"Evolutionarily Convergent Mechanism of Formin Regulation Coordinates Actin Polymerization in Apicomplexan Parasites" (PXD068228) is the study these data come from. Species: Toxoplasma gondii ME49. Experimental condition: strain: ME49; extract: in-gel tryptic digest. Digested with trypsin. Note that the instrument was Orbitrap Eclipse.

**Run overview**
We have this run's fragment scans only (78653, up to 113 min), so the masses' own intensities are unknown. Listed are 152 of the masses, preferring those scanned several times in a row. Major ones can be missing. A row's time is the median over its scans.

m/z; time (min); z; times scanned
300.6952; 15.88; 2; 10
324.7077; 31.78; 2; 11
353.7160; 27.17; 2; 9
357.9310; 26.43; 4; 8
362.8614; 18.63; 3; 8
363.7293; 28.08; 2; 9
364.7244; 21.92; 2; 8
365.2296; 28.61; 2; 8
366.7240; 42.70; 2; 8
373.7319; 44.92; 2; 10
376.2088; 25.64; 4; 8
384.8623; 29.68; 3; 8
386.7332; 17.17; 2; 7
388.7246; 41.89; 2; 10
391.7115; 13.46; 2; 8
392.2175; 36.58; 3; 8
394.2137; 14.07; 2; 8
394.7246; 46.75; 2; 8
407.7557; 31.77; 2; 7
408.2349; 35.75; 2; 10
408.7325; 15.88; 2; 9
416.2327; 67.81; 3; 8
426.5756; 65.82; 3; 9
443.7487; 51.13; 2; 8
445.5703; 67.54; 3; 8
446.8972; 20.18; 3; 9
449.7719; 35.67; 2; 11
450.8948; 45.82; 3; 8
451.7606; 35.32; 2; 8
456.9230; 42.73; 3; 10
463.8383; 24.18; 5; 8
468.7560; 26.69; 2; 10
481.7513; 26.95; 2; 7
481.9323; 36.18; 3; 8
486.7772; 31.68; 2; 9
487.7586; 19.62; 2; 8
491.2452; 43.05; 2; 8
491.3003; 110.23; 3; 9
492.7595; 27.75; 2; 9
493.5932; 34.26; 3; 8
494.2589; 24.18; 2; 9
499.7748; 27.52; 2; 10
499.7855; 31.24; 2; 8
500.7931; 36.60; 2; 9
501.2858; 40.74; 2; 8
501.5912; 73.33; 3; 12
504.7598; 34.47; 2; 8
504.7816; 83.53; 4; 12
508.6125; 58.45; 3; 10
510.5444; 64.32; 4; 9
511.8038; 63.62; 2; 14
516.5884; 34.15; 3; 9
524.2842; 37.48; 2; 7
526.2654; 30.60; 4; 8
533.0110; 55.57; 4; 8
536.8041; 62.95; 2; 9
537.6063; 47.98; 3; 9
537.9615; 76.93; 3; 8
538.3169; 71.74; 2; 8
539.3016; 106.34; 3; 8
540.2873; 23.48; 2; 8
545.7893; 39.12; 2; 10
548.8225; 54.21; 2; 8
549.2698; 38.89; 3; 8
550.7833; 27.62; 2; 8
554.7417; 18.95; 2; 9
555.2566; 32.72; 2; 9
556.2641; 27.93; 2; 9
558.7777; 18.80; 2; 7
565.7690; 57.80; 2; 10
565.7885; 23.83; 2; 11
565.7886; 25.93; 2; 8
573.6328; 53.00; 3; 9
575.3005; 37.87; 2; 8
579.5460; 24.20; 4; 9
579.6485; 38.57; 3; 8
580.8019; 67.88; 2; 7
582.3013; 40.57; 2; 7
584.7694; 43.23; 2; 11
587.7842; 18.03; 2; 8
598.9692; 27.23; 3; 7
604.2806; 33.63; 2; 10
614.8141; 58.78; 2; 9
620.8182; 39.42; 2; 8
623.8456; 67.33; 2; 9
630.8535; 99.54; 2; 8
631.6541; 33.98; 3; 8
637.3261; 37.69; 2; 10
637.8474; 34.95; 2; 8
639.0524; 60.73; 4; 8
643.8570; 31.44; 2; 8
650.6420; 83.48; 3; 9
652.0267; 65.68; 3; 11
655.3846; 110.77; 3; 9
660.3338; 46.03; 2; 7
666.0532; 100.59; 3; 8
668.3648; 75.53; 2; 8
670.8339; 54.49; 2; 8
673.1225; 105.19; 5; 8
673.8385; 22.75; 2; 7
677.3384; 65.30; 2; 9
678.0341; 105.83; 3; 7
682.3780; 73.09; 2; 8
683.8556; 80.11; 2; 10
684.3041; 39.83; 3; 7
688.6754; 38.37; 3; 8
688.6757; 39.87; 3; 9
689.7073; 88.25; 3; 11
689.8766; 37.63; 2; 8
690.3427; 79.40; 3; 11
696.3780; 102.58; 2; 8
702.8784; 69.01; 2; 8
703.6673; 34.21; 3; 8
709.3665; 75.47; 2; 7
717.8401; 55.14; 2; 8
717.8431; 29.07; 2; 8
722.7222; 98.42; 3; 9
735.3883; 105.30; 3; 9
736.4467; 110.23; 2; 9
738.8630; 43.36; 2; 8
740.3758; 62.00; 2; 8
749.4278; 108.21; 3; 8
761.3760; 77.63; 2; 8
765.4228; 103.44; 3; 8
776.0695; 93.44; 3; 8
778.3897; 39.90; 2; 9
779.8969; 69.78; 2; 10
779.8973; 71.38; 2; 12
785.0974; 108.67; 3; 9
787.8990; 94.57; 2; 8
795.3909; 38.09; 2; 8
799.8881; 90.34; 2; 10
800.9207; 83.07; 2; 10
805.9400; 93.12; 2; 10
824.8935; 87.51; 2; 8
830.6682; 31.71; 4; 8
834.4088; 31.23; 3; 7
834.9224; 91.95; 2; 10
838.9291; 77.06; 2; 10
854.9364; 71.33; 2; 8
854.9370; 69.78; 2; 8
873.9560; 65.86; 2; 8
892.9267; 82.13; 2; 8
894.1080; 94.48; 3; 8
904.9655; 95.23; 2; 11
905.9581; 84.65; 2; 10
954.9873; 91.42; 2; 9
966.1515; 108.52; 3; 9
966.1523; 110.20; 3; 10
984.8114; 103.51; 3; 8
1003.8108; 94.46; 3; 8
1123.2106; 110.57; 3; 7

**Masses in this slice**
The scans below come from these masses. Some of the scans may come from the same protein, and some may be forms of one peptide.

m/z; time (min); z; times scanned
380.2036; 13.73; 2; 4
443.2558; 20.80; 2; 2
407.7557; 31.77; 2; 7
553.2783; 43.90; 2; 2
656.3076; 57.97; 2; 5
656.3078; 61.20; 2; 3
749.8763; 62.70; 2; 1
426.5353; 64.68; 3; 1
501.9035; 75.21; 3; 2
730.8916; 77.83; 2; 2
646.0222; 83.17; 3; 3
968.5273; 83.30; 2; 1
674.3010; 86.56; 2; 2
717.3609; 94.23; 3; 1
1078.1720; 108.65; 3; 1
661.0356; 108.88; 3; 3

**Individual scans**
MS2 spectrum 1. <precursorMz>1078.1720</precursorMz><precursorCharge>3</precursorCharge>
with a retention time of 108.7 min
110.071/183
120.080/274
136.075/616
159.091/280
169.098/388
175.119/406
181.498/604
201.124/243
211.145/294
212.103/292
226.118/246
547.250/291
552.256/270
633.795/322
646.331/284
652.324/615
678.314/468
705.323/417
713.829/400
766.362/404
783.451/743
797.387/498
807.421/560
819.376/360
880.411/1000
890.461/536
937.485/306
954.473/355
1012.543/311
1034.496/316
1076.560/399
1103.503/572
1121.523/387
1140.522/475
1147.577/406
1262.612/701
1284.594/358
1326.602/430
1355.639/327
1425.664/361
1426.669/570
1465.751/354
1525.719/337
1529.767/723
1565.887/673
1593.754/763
Hits:
- LAHC[+57.0215]AVNNPGSYAAVNPAVDAWM[+15.9949]AGM[+15.9949]MLLR - 45%
- LAHC[+57.0215]AVNNPGSYAAVNPAVDAWM[+15.9949]AGMM[+15.9949]LLR - 40%
Protein: Rhoptry kinase family protein ROP11 (Incomplete catalytic triad) (ROP11, S8G6C2)
Assignments for the first candidate:
- b8+, 880.411
- y14+, 1593.754
- y14-CH4SO+, 1529.767
- Y immonium, 136.075
- b6+, 652.324
- b11-H2O+, 1103.503
- b14+, 1426.669
- y7+, 807.421
- y8-CH4SO+, 890.461
- y14++, 797.387
- y9+, 1140.522
- b13++, 678.314
- y11+, 1326.602
- b14-NH3++, 705.323
- y1+, 175.119
- y10-CH4SO+, 1147.577
- b7+, 766.362
- b14++, 713.829
- int. PA, 169.098
- b11+, 1121.523
- y12+, 1425.664
- b12+, 1284.594
- y8+, 954.473
- b15+, 1525.719
- b13+, 1355.639
- b12-H2O++, 633.795
- b10+, 1034.496
- int. NP, 212.103
- int. PGSYAA, 547.250
- W immonium, 159.091
- b11-H2O++, 552.256
- H immonium, 110.071

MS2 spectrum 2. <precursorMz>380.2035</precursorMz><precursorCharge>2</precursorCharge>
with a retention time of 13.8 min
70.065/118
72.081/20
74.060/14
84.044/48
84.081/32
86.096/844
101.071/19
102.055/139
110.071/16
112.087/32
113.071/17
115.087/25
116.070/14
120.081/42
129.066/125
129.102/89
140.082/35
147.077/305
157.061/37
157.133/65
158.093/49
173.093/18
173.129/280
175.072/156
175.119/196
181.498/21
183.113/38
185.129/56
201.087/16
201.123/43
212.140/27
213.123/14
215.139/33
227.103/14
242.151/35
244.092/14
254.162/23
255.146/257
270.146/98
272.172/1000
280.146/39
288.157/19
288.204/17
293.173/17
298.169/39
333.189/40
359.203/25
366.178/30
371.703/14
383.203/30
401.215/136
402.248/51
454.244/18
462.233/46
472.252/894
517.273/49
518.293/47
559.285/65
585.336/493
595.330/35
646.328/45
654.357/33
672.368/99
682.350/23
Hits:
- SSLAEPR - 99%
Protein: Rhoptry kinase family protein ROP11 (Incomplete catalytic triad) (ROP11, S8G6C2)
Assignments:
- y2+, 272.172
- y4+, 472.252
- L/I immonium, 86.096
- y5+, 585.336
- a2+, 147.077
- int. SL-CO, 173.129
- y2-NH3+, 255.146
- y1+, 175.119
- b2+, 175.072
- E immonium, 102.055
- y3+, 401.215
- P immonium, 70.065
- y6+, 672.368
- b3-H2O+, 270.146
- int. LA-CO, 157.133
- int. LA, 185.129
- y1-NH3+, 158.093
- E-H2O immonium, 84.044
- int. SL, 201.123
- int. SL-H2O, 183.113
- b2-H2O+, 157.061
- y6-H2O+, 654.357
- R-NH3 immonium, 112.087
- y3-H2O+, 383.203
- y2-H2O+, 254.162
- b3+, 288.157
- y4-H2O+, 454.244
- int. AE-CO, 173.093
- y5++, 293.173
- int. AE, 201.087
- int. EP, 227.103

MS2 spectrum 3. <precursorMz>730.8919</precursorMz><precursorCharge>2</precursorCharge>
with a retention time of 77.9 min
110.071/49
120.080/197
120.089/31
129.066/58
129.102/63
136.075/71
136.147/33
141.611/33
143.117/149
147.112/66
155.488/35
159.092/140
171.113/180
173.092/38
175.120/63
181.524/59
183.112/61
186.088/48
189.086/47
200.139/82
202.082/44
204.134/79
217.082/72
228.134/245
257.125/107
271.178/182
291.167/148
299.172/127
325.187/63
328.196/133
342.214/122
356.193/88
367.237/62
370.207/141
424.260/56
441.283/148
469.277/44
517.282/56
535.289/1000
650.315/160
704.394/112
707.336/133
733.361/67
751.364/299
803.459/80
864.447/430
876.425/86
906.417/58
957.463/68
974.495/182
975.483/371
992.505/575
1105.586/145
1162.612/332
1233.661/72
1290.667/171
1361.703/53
Hits:
- VAGAGIQLTDPFSGK - 99%
Protein: 60S ribosomal export protein NMD3 (TGME49_216480, S8EWU8)
Assignments:
- y5+, 535.289
- y9+, 992.505
- y8+, 864.447
- y9-NH3+, 975.483
- y11+, 1162.612
- y7+, 751.364
- b3+, 228.134
- F immonium, 120.080
- a4+, 271.178
- y9-H2O+, 974.495
- b2+, 171.113
- y13+, 1290.667
- y6+, 650.315
- a2+, 143.117
- y3+, 291.167
- a6+, 441.283
- y10+, 1105.586
- int. AGIQ, 370.207
- a5+, 328.196
- b4+, 299.172
- int. AGAG, 257.125
- b5+, 356.193
- a3+, 200.139
- y2+, 204.134
- int. TD, 217.082
- y1+, 147.112
- y1-H2O+, 129.102
- int. AG, 129.066
- y5-H2O+, 517.282
- y14+, 1361.703
- int. GAG, 186.088
- int. TD-CO, 189.086
- b6+, 469.277

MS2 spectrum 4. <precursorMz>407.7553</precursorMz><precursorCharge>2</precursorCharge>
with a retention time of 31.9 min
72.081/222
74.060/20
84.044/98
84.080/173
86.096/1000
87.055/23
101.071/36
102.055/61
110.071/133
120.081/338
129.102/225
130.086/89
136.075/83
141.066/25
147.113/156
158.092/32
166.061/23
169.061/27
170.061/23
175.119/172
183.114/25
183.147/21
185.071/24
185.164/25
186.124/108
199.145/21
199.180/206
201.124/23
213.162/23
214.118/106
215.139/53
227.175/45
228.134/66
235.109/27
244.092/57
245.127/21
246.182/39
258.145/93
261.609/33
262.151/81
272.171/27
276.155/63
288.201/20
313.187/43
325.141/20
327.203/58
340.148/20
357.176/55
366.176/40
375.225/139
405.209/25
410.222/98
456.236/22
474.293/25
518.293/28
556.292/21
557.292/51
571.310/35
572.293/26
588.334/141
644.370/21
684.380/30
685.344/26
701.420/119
Hits:
- LLNVVEK - 99%
Protein: 60S ribosomal export protein NMD3 (TGME49_216480, S8EWU8)
Assignments:
- L/I immonium, 86.096
- y1-H2O+, 129.102
- V immonium, 72.081
- a2+, 199.180
- K-NH3 immonium, 84.080
- y1+, 147.113
- y5+, 588.334
- y3+, 375.225
- y6+, 701.420
- int. NV-CO, 186.124
- int. NV, 214.118
- E-H2O immonium, 84.044
- y2-H2O+, 258.145
- y1-NH3+, 130.086
- int. LN, 228.134
- y2+, 276.155
- E immonium, 102.055
- int. LNV, 327.203
- b2+, 227.175
- int. NVV, 313.187
- y5-NH3+, 571.310
- y4+, 474.293
- N immonium, 87.055
- int. VV, 199.145

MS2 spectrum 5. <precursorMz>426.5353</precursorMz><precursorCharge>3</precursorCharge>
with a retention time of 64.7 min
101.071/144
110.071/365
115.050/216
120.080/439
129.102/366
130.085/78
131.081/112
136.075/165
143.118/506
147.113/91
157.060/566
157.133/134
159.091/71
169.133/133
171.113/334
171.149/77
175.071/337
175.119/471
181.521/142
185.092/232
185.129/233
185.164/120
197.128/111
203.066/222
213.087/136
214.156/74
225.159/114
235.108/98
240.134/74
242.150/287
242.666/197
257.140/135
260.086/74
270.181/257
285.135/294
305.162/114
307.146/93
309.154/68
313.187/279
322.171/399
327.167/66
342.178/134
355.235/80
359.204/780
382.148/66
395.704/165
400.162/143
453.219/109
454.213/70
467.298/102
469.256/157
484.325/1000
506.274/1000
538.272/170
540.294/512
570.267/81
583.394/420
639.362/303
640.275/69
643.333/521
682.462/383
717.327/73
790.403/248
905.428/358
Hits:
- SDGLDFHFPSR - 99%
Protein: 60S ribosomal export protein NMD3 (TGME49_216480, S8EWU8)
Assignments:
- y4+, 506.274
- y3+, 359.204
- y5+, 643.333
- y1+, 175.119
- F immonium, 120.080
- y5++, 322.171
- H immonium, 110.071
- y7+, 905.428
- a2+, 175.071
- y6+, 790.403
- b2+, 203.066
- y9++, 538.272
- y6++, 395.704
- int. DFH, 400.162
- y3-NH3+, 342.178
- y7++, 453.219
- b3+, 260.086

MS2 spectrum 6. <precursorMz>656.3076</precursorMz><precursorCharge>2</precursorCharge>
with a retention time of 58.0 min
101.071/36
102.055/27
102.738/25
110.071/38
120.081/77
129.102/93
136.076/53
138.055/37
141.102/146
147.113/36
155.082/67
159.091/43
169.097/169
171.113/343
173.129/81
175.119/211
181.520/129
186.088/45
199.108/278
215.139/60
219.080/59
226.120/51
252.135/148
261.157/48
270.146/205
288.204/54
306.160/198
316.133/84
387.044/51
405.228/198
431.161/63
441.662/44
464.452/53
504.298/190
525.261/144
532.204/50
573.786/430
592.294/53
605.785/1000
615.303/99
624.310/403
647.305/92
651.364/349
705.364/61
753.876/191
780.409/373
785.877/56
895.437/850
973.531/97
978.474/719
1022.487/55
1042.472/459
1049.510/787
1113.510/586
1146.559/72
Hits:
- TPAM[+15.9949]DEFVVMR - 99%
Protein: Rhoptry kinase family protein ROP11 (Incomplete catalytic triad) (ROP11, S8G6C2)
Assignments:
- y10++, 605.785
- y7+, 895.437
- y9-CH4SO+, 1049.510
- y8-CH4SO+, 978.474
- y9+, 1113.510
- y8+, 1042.472
- y10-CH4SO++, 573.786
- p-CH4SO++, 624.310
- y6+, 780.409
- y5+, 651.364
- a2+, 171.113
- b2+, 199.108
- y1+, 175.119
- b3+, 270.146
- y2+, 306.160
- y3+, 405.228
- y4+, 504.298
- int. PA, 169.097
- b3-H2O+, 252.135
- int. PA-CO, 141.102
- p-H2O++, 647.305
- int. PAM[+15.9949], 316.133
- F immonium, 120.081
- y10-CH4SO+, 1146.559
- int. PAM[+15.9949]D, 431.161
- int. AM[+15.9949], 219.080
- b5+, 532.204
- E immonium, 102.055

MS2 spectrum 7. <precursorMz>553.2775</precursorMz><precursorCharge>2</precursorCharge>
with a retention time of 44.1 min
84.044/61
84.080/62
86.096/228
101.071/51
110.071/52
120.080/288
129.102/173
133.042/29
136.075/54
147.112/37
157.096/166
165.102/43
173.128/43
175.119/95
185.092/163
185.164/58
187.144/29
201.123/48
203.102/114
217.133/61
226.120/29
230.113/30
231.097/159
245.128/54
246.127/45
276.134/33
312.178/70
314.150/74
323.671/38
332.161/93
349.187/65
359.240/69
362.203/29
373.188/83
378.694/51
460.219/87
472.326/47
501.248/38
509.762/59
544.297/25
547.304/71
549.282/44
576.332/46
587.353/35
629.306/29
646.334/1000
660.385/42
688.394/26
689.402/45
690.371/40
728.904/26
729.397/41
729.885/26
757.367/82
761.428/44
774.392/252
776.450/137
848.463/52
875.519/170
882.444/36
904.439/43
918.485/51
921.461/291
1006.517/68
Hits:
- SPFQPLC[+57.0215]TR - 99%
Protein: 60S ribosomal export protein NMD3 (TGME49_216480, S8EWU8)
Assignments:
- y5+, 646.334
- y7+, 921.461
- F immonium, 120.080
- y6+, 774.392
- L/I immonium, 86.096
- a2+, 157.096
- b2+, 185.092
- y1+, 175.119
- b3+, 332.161
- b4+, 460.219
- int. PFQ, 373.188
- y6-NH3+, 757.367
- b3-H2O+, 314.150
- Q-NH3 immonium, 84.044
- int. PF-CO, 217.133
- y8++, 509.762
- int. PF, 245.128
- Q immonium, 101.071
- y6-H2O++, 378.694
- y4+, 549.282
- y7-NH3+, 904.439
- y8-NH3++, 501.248
- y5++, 323.671
- int. FQ, 276.134
- C(cam) immonium, 133.042
- y5-NH3+, 629.306
- int. QP, 226.120

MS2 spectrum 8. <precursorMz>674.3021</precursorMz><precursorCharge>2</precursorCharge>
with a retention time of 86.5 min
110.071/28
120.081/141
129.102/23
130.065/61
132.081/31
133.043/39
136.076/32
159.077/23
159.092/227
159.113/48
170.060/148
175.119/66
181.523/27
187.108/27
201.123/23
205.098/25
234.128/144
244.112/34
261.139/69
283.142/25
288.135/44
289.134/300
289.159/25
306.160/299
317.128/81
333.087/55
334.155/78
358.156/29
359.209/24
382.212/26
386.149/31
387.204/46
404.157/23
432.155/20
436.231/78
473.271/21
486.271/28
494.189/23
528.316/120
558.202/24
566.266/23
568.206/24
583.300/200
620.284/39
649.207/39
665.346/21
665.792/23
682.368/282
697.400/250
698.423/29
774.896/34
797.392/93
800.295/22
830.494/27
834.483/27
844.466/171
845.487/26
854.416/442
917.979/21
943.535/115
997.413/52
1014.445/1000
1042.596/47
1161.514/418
Hits:
- WFC[+57.0215]GDVFFNR - 99%
Protein: Rhoptry kinase family protein ROP11 (Incomplete catalytic triad) (ROP11, S8G6C2)
Assignments:
- y8+, 1014.445
- y7+, 854.416
- y9+, 1161.514
- a2+, 306.160
- y5+, 682.368
- W immonium, 159.092
- y4+, 583.300
- F immonium, 120.081
- y6+, 797.392
- y3+, 436.231
- b2+, 334.155
- y1+, 175.119
- int. C[+57.0215]GD, 333.087
- y8-NH3+, 997.413
- C(cam) immonium, 133.043
- y2+, 289.159
- b3+, 494.189
- p-NH3++, 665.792
- y5-NH3+, 665.346
- int. C[+57.0215]GDV, 432.155
Looks chimeric with: M[+15.9949]YQESYLDEFGIPANVK (3+, m/z 673.98): y5+ 528.316, b4+ 568.206, y7+ 698.423, y8+ 845.487

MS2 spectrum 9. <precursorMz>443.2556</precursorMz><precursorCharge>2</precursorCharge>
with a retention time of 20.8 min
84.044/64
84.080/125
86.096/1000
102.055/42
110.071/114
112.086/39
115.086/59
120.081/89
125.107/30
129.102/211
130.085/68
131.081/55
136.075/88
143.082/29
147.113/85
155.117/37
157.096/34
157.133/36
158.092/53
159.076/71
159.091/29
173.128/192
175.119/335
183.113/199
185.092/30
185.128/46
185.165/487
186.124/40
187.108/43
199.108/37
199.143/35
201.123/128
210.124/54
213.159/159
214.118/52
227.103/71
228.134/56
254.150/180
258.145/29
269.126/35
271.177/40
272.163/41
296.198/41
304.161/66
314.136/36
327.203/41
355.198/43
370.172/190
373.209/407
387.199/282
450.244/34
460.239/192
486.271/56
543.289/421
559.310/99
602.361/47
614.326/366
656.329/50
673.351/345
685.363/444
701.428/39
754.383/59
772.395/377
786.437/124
Hits:
- VLNVSPEK - 99%
Protein: 60S ribosomal export protein NMD3 (TGME49_216480, S8EWU8)
Assignments:
- L/I immonium, 86.096
- a2+, 185.165
- y3+, 373.209
- y6+, 673.351
- y1-H2O+, 129.102
- y4+, 460.239
- b2+, 213.159
- K-NH3 immonium, 84.080
- y7+, 786.437
- y5+, 559.310
- y1+, 147.113
- y1-NH3+, 130.085
- E-H2O immonium, 84.044
- y6-NH3+, 656.329
- y3-H2O+, 355.198
- E immonium, 102.055
- b3+, 327.203
- int. SPE, 314.136
- y2-H2O+, 258.145

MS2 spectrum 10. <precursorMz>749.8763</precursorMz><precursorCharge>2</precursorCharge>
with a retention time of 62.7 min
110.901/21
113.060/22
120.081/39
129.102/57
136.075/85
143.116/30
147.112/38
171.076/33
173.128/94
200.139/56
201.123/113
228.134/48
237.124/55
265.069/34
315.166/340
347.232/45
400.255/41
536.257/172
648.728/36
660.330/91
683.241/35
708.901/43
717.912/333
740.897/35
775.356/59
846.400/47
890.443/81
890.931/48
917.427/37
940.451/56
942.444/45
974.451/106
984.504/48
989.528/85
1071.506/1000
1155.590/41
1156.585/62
Hits:
- SINLPGAADNELER - 99%
Protein: 60S ribosomal export protein NMD3 (TGME49_216480, S8EWU8)
Assignments:
- y10+, 1071.506
- b3+, 315.166
- y10++, 536.257
- b2+, 201.123
- y9+, 974.451
- a2+, 173.128
- y5+, 660.330
- y6+, 775.356
- int. IN-CO, 200.139
- int. IN, 228.134
- y7+, 846.400
- y8+, 917.427

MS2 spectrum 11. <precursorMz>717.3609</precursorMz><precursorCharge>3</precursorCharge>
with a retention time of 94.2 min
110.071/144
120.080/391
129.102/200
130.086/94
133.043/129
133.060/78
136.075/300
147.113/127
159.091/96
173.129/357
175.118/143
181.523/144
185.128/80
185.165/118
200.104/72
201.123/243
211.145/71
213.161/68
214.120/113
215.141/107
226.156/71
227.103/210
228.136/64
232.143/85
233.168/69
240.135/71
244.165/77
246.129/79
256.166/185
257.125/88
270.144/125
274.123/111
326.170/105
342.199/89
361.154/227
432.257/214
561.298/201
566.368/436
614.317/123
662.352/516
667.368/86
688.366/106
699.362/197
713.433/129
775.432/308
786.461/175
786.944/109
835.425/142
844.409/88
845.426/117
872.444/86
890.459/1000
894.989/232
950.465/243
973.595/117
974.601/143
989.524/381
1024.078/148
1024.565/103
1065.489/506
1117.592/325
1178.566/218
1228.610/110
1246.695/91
Hits:
- SIC[+57.0215]LSC[+57.0215]LAQQVDITEGISR - 99%
Protein: 60S ribosomal export protein NMD3 (TGME49_216480, S8EWU8)
Assignments:
- y8+, 890.459
- y6+, 662.352
- y9+, 989.524
- a2+, 173.129
- y10+, 1117.592
- y7+, 775.432
- b2+, 201.123
- b3+, 361.154
- y4+, 432.257
- y5+, 561.298
- y1+, 175.118
- C(cam) immonium, 133.043
- y11-H2O++, 614.317
- y11-NH3+, 1228.610
- y8-H2O+, 872.444

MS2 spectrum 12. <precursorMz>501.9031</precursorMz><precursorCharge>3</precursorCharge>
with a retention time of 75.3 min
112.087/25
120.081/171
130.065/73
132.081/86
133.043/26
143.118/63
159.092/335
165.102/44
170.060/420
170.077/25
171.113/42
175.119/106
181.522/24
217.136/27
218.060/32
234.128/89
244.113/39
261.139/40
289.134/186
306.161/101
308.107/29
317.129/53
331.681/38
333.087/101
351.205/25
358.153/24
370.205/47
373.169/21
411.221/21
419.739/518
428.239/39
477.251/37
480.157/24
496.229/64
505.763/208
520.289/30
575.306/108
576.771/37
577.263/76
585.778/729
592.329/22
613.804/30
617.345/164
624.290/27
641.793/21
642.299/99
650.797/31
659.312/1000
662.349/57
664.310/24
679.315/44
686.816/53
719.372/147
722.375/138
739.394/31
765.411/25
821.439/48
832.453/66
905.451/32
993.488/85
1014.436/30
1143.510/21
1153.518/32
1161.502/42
Against scan 8, the neutral mass is about 156.10 Da heavier. Shared peaks include that scan's y1+. Shifted by that mass: that scan's y3+ to 592.329 (y4+ here), y4+ to 739.394 (y5+ here).
Hits:
- WFC[+57.0215]GDVFFNRR - 99%
Protein: Rhoptry kinase family protein ROP11 (Incomplete catalytic triad) (ROP11, S8G6C2)
Assignments:
- y10++, 659.312
- y9++, 585.778
- y6++, 419.739
- W immonium, 159.092
- y8++, 505.763
- F immonium, 120.081
- y5-NH3+, 722.375
- y4-NH3+, 575.306
- y1+, 175.119
- a2+, 306.161
- int. C[+57.0215]GD, 333.087
- y8-NH3+, 993.488
- y9-NH3++, 577.263
- p-NH3+++, 496.229
- y6-NH3+, 821.439
- y5++, 370.205
- y3-NH3+, 428.239
- y7++, 477.251
- y9-H2O++, 576.771
- int. C[+57.0215]G, 218.060
- y9-NH3+, 1153.518
- y10-NH3++, 650.797
- y5+, 739.394
- int. FC[+57.0215], 308.107
- C(cam) immonium, 133.043
- R-NH3 immonium, 112.087
- int. FC[+57.0215]GD, 480.157
- y4+, 592.329
- y6-NH3++, 411.221
Looks chimeric with: GLLGPDVFGK (2+, m/z 501.79): b2+ 171.113, y3+ 351.205, y6+ 662.349, y7+ 719.372, y8+ 832.453

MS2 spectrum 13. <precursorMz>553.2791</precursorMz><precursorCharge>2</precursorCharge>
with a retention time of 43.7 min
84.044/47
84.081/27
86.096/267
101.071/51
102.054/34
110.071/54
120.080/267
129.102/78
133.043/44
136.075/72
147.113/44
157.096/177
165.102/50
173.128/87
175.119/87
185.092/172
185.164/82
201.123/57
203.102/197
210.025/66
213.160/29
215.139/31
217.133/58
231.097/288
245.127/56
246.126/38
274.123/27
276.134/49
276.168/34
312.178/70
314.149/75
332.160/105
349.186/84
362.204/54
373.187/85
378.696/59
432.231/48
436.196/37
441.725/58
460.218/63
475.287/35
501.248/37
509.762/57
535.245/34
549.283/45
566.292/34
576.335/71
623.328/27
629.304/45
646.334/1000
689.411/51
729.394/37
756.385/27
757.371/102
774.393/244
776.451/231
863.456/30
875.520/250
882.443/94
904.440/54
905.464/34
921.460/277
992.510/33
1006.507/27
The same precursor as scan 7 and at about the same time. Shared peaks include that scan's b3+, b4+, y1+, y4+, y5+, y6+, y7+ and y8++.
Hits:
- SPFQPLC[+57.0215]TR - 99%
Protein: 60S ribosomal export protein NMD3 (TGME49_216480, S8EWU8)
Assignments:
- y5+, 646.334
- y7+, 921.460
- L/I immonium, 86.096
- F immonium, 120.080
- y6+, 774.393
- a2+, 157.096
- b2+, 185.092
- b3+, 332.160
- y6-NH3+, 757.371
- y1+, 175.119
- int. PFQ, 373.187
- b3-H2O+, 314.149
- b4+, 460.218
- y6-H2O++, 378.696
- int. PF-CO, 217.133
- y8++, 509.762
- int. PF, 245.127
- y7-NH3+, 904.440
- Q immonium, 101.071
- int. FQ, 276.134
- Q-NH3 immonium, 84.044
- y4+, 549.283
- y5-NH3+, 629.304
- C(cam) immonium, 133.043
- int. LC[+57.0215]-CO, 246.126
- y8-NH3++, 501.248
- y3+, 436.196
- y2+, 276.168
- y6-H2O+, 756.385
- int. LC[+57.0215], 274.123

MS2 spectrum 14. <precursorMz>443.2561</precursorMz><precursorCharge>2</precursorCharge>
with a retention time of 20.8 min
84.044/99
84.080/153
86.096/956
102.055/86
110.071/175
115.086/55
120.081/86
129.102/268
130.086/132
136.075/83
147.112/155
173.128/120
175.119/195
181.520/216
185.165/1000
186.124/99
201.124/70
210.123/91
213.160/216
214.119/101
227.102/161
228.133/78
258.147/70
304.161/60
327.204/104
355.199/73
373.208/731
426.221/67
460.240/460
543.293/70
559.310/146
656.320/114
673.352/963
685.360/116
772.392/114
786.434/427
The same precursor as scan 9 and at about the same time. The peaks in common include scan 9's b2+, b3+, y1+, y3+, y4+, y5+, y6+ and y7+.
Hits:
- VLNVSPEK - 99%
Protein: 60S ribosomal export protein NMD3 (TGME49_216480, S8EWU8)
Assignments:
- a2+, 185.165
- y6+, 673.352
- L/I immonium, 86.096
- y3+, 373.208
- y4+, 460.240
- y7+, 786.434
- y1-H2O+, 129.102
- b2+, 213.160
- int. PE, 227.102
- y1+, 147.112
- K-NH3 immonium, 84.080
- y5+, 559.310
- y1-NH3+, 130.086
- y6-NH3+, 656.320
- b3+, 327.204
- int. NV, 214.119
- E-H2O immonium, 84.044
- int. NV-CO, 186.124
- E immonium, 102.055
- int. LN, 228.133
- y3-H2O+, 355.199
- y2-H2O+, 258.147

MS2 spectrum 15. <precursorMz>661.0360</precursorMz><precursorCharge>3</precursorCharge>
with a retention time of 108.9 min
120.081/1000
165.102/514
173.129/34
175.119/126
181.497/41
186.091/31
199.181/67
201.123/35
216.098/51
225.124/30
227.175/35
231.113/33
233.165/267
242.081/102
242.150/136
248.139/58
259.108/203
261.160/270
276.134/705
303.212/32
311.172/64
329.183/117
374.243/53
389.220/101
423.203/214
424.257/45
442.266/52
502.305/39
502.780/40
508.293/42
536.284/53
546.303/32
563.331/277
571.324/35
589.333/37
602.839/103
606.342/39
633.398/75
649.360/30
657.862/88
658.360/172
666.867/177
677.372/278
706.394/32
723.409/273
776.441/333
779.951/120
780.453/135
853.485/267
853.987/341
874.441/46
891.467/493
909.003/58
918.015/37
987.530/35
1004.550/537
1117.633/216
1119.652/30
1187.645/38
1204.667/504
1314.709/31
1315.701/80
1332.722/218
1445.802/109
Hits:
- FQFIIQSLLDVNPYKR - 99%
Protein: Rhoptry kinase family protein ROP11 (Incomplete catalytic triad) (ROP11, S8G6C2)
Assignments:
- F immonium, 120.081
- b2+, 276.134
- y8+, 1004.550
- y10+, 1204.667
- y7+, 891.467
- y14++ isotope, 853.987
- y6+, 776.441
- y5+, 677.372
- y4+, 563.331
- y12++, 723.409
- int. FI, 261.160
- int. FI-CO, 233.165
- y14++, 853.485
- y11+, 1332.722
- y9+, 1117.633
- b3+, 423.203
- b2-NH3+, 259.108
- y11++, 666.867
- y11-NH3++, 658.360
- int. IQ, 242.150
- y13++ isotope, 780.453
- y1+, 175.119
- y13++, 779.951
- int. IQS, 329.183
- y12+, 1445.802
- y10++, 602.839
- int. QFI, 389.220
- y11-H2O++, 657.862
- y11-NH3+, 1315.701
- int. II-CO, 199.181
- int. VNP, 311.172
- y15-NH3++, 909.003
- a2+, 248.139
- b4+, 536.284
- int. FII, 374.243
- int. IIQS, 442.266
- int. QS, 216.098
- y7-NH3+, 874.441
- a4+, 508.293
- y8++, 502.780
- int. QFII, 502.305
- b10-H2O+, 1187.645
- y8-NH3+, 987.530
- int. II, 227.175
- int. SL, 201.123
- int. SL-CO, 173.129
- y4-NH3+, 546.303
- y2+, 303.212
- y11-H2O+, 1314.709

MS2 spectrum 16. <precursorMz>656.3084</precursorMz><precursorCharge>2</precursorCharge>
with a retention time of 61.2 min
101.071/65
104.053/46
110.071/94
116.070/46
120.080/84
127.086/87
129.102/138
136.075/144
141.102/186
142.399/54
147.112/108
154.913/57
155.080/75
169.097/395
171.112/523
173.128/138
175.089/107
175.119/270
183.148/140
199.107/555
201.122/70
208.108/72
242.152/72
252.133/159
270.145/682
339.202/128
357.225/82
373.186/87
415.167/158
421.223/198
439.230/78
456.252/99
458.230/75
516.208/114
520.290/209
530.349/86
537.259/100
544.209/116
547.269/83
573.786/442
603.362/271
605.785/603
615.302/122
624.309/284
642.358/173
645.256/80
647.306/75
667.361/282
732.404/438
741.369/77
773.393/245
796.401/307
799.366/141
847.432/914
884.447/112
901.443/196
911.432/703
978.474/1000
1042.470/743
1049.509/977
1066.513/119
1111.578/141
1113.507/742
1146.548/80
The same precursor as scan 6, but 3 min later. A modification may sit on another residue here, which would move the fragments between the two sites. Recurring here: scan 6's b2+, b3+, y1+, y8+, y9+ and y10++.
Hits:
- TPAMDEFVVM[+15.9949]R - 99%
Protein: Rhoptry kinase family protein ROP11 (Incomplete catalytic triad) (ROP11, S8G6C2)
Assignments:
- y8-CH4SO+, 978.474
- y9-CH4SO+, 1049.509
- y7-CH4SO+, 847.432
- y8+, 1042.470
- y9+, 1113.507
- y7+, 911.432
- b3+, 270.145
- y10++, 605.785
- b2+, 199.107
- a2+, 171.112
- y10-CH4SO++, 573.786
- y6-CH4SO+, 732.404
- int. PA, 169.097
- y6+, 796.401
- p-CH4SO++, 624.309
- y5+, 667.361
- y5-CH4SO+, 603.362
- y1+, 175.119
- y4+, 520.290
- y3+, 421.223
- int. PA-CO, 141.102
- b3-H2O+, 252.133
- int. PAMD, 415.167
- int. PAMDE, 544.209
- b5+, 516.208
- F immonium, 120.080
- y3-CH4SO+, 357.225
- b6+, 645.256
- p-H2O++, 647.306
- a3+, 242.152
- M immonium, 104.053

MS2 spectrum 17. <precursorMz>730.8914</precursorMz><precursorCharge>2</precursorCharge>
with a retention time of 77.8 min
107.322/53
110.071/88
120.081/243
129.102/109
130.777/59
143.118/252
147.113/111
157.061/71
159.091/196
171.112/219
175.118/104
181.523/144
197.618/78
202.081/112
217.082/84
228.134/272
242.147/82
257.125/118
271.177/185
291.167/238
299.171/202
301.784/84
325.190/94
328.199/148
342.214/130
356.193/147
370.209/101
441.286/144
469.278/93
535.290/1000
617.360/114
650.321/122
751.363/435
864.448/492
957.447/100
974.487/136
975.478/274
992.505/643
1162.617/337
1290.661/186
Same precursor as scan 3 and at about the same time. The peaks in common include scan 3's y3+, y5+, y6+, y7+, y8+, y9+, y11+ and y13+.
Hits:
- VAGAGIQLTDPFSGK - 99%
Protein: 60S ribosomal export protein NMD3 (TGME49_216480, S8EWU8)
Assignments:
- y5+, 535.290
- y9+, 992.505
- y8+, 864.448
- y7+, 751.363
- y11+, 1162.617
- y9-NH3+, 975.478
- b3+, 228.134
- a2+, 143.118
- F immonium, 120.081
- y3+, 291.167
- b2+, 171.112
- b4+, 299.171
- y13+, 1290.661
- a4+, 271.177
- a5+, 328.199
- b5+, 356.193
- a6+, 441.286
- y9-H2O+, 974.487
- y6+, 650.321
- int. AGAG, 257.125
- y1+, 147.113
- y1-H2O+, 129.102
- int. AGIQ, 370.209
- b6+, 469.278
- int. TD, 217.082

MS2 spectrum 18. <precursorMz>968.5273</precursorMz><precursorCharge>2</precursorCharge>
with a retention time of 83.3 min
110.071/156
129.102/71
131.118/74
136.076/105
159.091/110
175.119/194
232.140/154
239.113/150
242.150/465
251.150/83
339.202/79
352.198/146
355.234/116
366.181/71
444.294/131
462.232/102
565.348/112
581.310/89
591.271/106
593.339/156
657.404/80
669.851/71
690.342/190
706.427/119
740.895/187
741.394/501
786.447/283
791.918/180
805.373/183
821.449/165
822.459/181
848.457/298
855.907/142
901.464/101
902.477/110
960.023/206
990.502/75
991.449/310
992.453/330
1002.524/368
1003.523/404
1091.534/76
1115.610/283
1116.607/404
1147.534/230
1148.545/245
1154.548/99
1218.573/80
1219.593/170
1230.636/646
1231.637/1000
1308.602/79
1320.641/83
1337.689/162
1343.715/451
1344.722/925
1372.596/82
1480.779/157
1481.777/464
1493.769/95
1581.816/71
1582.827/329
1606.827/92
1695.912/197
Hits:
- LQLTHLDITDENVLVGR - 99%
Protein: Rhoptry kinase family protein ROP11 (Incomplete catalytic triad) (ROP11, S8G6C2)
Assignments:
- y11+, 1230.636
- b2+, 242.150
- y12+, 1343.715
- y9+ isotope, 1003.523
- y9+, 1002.524
- y7+, 786.447
- y10+, 1115.610
- p-NH3++, 960.023
- y1+, 175.119
- y13++, 740.895
- b7+, 821.449
- y13+, 1480.779
- H immonium, 110.071
- b5+, 593.339
- y2+, 232.140
- int. LTH, 352.198
- y4+, 444.294
- b6+, 706.427
- b3+, 355.234
- a5+, 565.348
- y8+, 901.464
- y6+, 657.404
- y14+, 1581.816

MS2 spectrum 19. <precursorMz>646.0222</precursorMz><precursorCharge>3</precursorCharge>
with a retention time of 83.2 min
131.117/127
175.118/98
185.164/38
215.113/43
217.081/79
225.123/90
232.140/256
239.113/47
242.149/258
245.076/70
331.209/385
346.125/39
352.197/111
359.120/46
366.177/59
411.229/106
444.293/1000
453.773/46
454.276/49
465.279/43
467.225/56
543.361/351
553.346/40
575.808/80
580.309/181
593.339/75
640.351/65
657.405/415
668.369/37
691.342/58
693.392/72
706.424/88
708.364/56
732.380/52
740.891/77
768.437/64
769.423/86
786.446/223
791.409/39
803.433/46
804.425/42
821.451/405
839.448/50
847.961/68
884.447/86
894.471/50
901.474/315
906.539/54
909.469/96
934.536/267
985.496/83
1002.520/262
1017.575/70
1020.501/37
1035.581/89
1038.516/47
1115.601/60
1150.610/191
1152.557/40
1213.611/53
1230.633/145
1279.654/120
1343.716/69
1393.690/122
The same neutral mass as scan 18, at another charge and at about the same time. Recurring here: scan 18's y6+, y7+, y8+, y9+, y10+, y11+, y12+ and y13++.
Hits:
- LQLTHLDITDENVLVGR - 99%
Protein: Rhoptry kinase family protein ROP11 (Incomplete catalytic triad) (ROP11, S8G6C2)
Assignments:
- y4+, 444.293
- y6+, 657.405
- b7+, 821.451
- y3+, 331.209
- y5+, 543.361
- y8+, 901.474
- b8+, 934.536
- y9+, 1002.520
- b2+, 242.149
- y2+, 232.140
- y7+, 786.446
- b10+, 1150.610
- y11+, 1230.633
- b12+, 1393.690
- b11+, 1279.654
- int. LTH, 352.197
- b7++, 411.229
- y1+, 175.118
- b2-NH3+, 225.123
- b9+, 1035.581
- b6+, 706.424
- y7-NH3+, 769.423
- y8-NH3+, 884.447
- y9-NH3+, 985.496
- b10++, 575.808
- int. TD, 217.081
- y13++, 740.891
- b5+, 593.339
- b9-H2O+, 1017.575
- int. DE, 245.076
- y12+, 1343.716
- y15++, 847.961
- p-NH3+++, 640.351
- y7-H2O+, 768.437
- y10+, 1115.601
- int. HLD, 366.177
- int. THLD, 467.225
- a8+, 906.539
- y11-NH3+, 1213.611
- y13-NH3++, 732.380
- y15-NH3++, 839.448
- int. TH, 239.113
- int. DEN, 359.120
- b14++, 803.433
- y2-NH3+, 215.113
- int. LTHL, 465.279
- b7-NH3+, 804.425
- int. TDE, 346.125
- y14++, 791.409

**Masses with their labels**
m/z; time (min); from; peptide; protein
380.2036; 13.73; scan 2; SSLAEPR; ROP11
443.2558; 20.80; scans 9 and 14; VLNVSPEK; 60S ribosomal export protein NMD3 (S8EWU8)
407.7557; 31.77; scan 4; LLNVVEK; 60S ribosomal export protein NMD3 (S8EWU8)
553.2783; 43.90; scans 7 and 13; SPFQPLC[+57.0215]TR; 60S ribosomal export protein NMD3 (S8EWU8)
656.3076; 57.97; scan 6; TPAM[+15.9949]DEFVVMR; ROP11
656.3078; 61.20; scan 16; TPAMDEFVVM[+15.9949]R; ROP11
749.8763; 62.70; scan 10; SINLPGAADNELER; 60S ribosomal export protein NMD3 (S8EWU8)
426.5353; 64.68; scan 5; SDGLDFHFPSR; 60S ribosomal export protein NMD3 (S8EWU8)
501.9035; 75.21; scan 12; WFC[+57.0215]GDVFFNRR; ROP11
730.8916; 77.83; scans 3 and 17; VAGAGIQLTDPFSGK; 60S ribosomal export protein NMD3 (S8EWU8)
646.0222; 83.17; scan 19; LQLTHLDITDENVLVGR; ROP11
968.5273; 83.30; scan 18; LQLTHLDITDENVLVGR; ROP11
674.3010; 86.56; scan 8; WFC[+57.0215]GDVFFNR; ROP11
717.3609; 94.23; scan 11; SIC[+57.0215]LSC[+57.0215]LAQQVDITEGISR; 60S ribosomal export protein NMD3 (S8EWU8)
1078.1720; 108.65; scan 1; LAHC[+57.0215]AVNNPGSYAAVNPAVDAWM[+15.9949]AGM[+15.9949]MLLR (site uncertain); ROP11
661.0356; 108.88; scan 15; FQFIIQSLLDVNPYKR; ROP11

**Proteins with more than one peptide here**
- Scans 1, 2, 6, 8, 12, 15, 16, 18 and 19: 7 peptides of Rhoptry kinase family protein ROP11 (Incomplete catalytic triad) (ROP11, S8G6C2). These scans cover residues 337-347, 358-374, 408-455 and 495-510 of its 525 residues.
- Scans 3, 4, 5, 7, 9, 10, 11, 13, 14 and 17: 7 peptides of 60S ribosomal export protein NMD3 (TGME49_216480, S8EWU8). These scans cover residues 44-62, 201-218, 294-316, 320-328 and 501-514 of its 799 residues.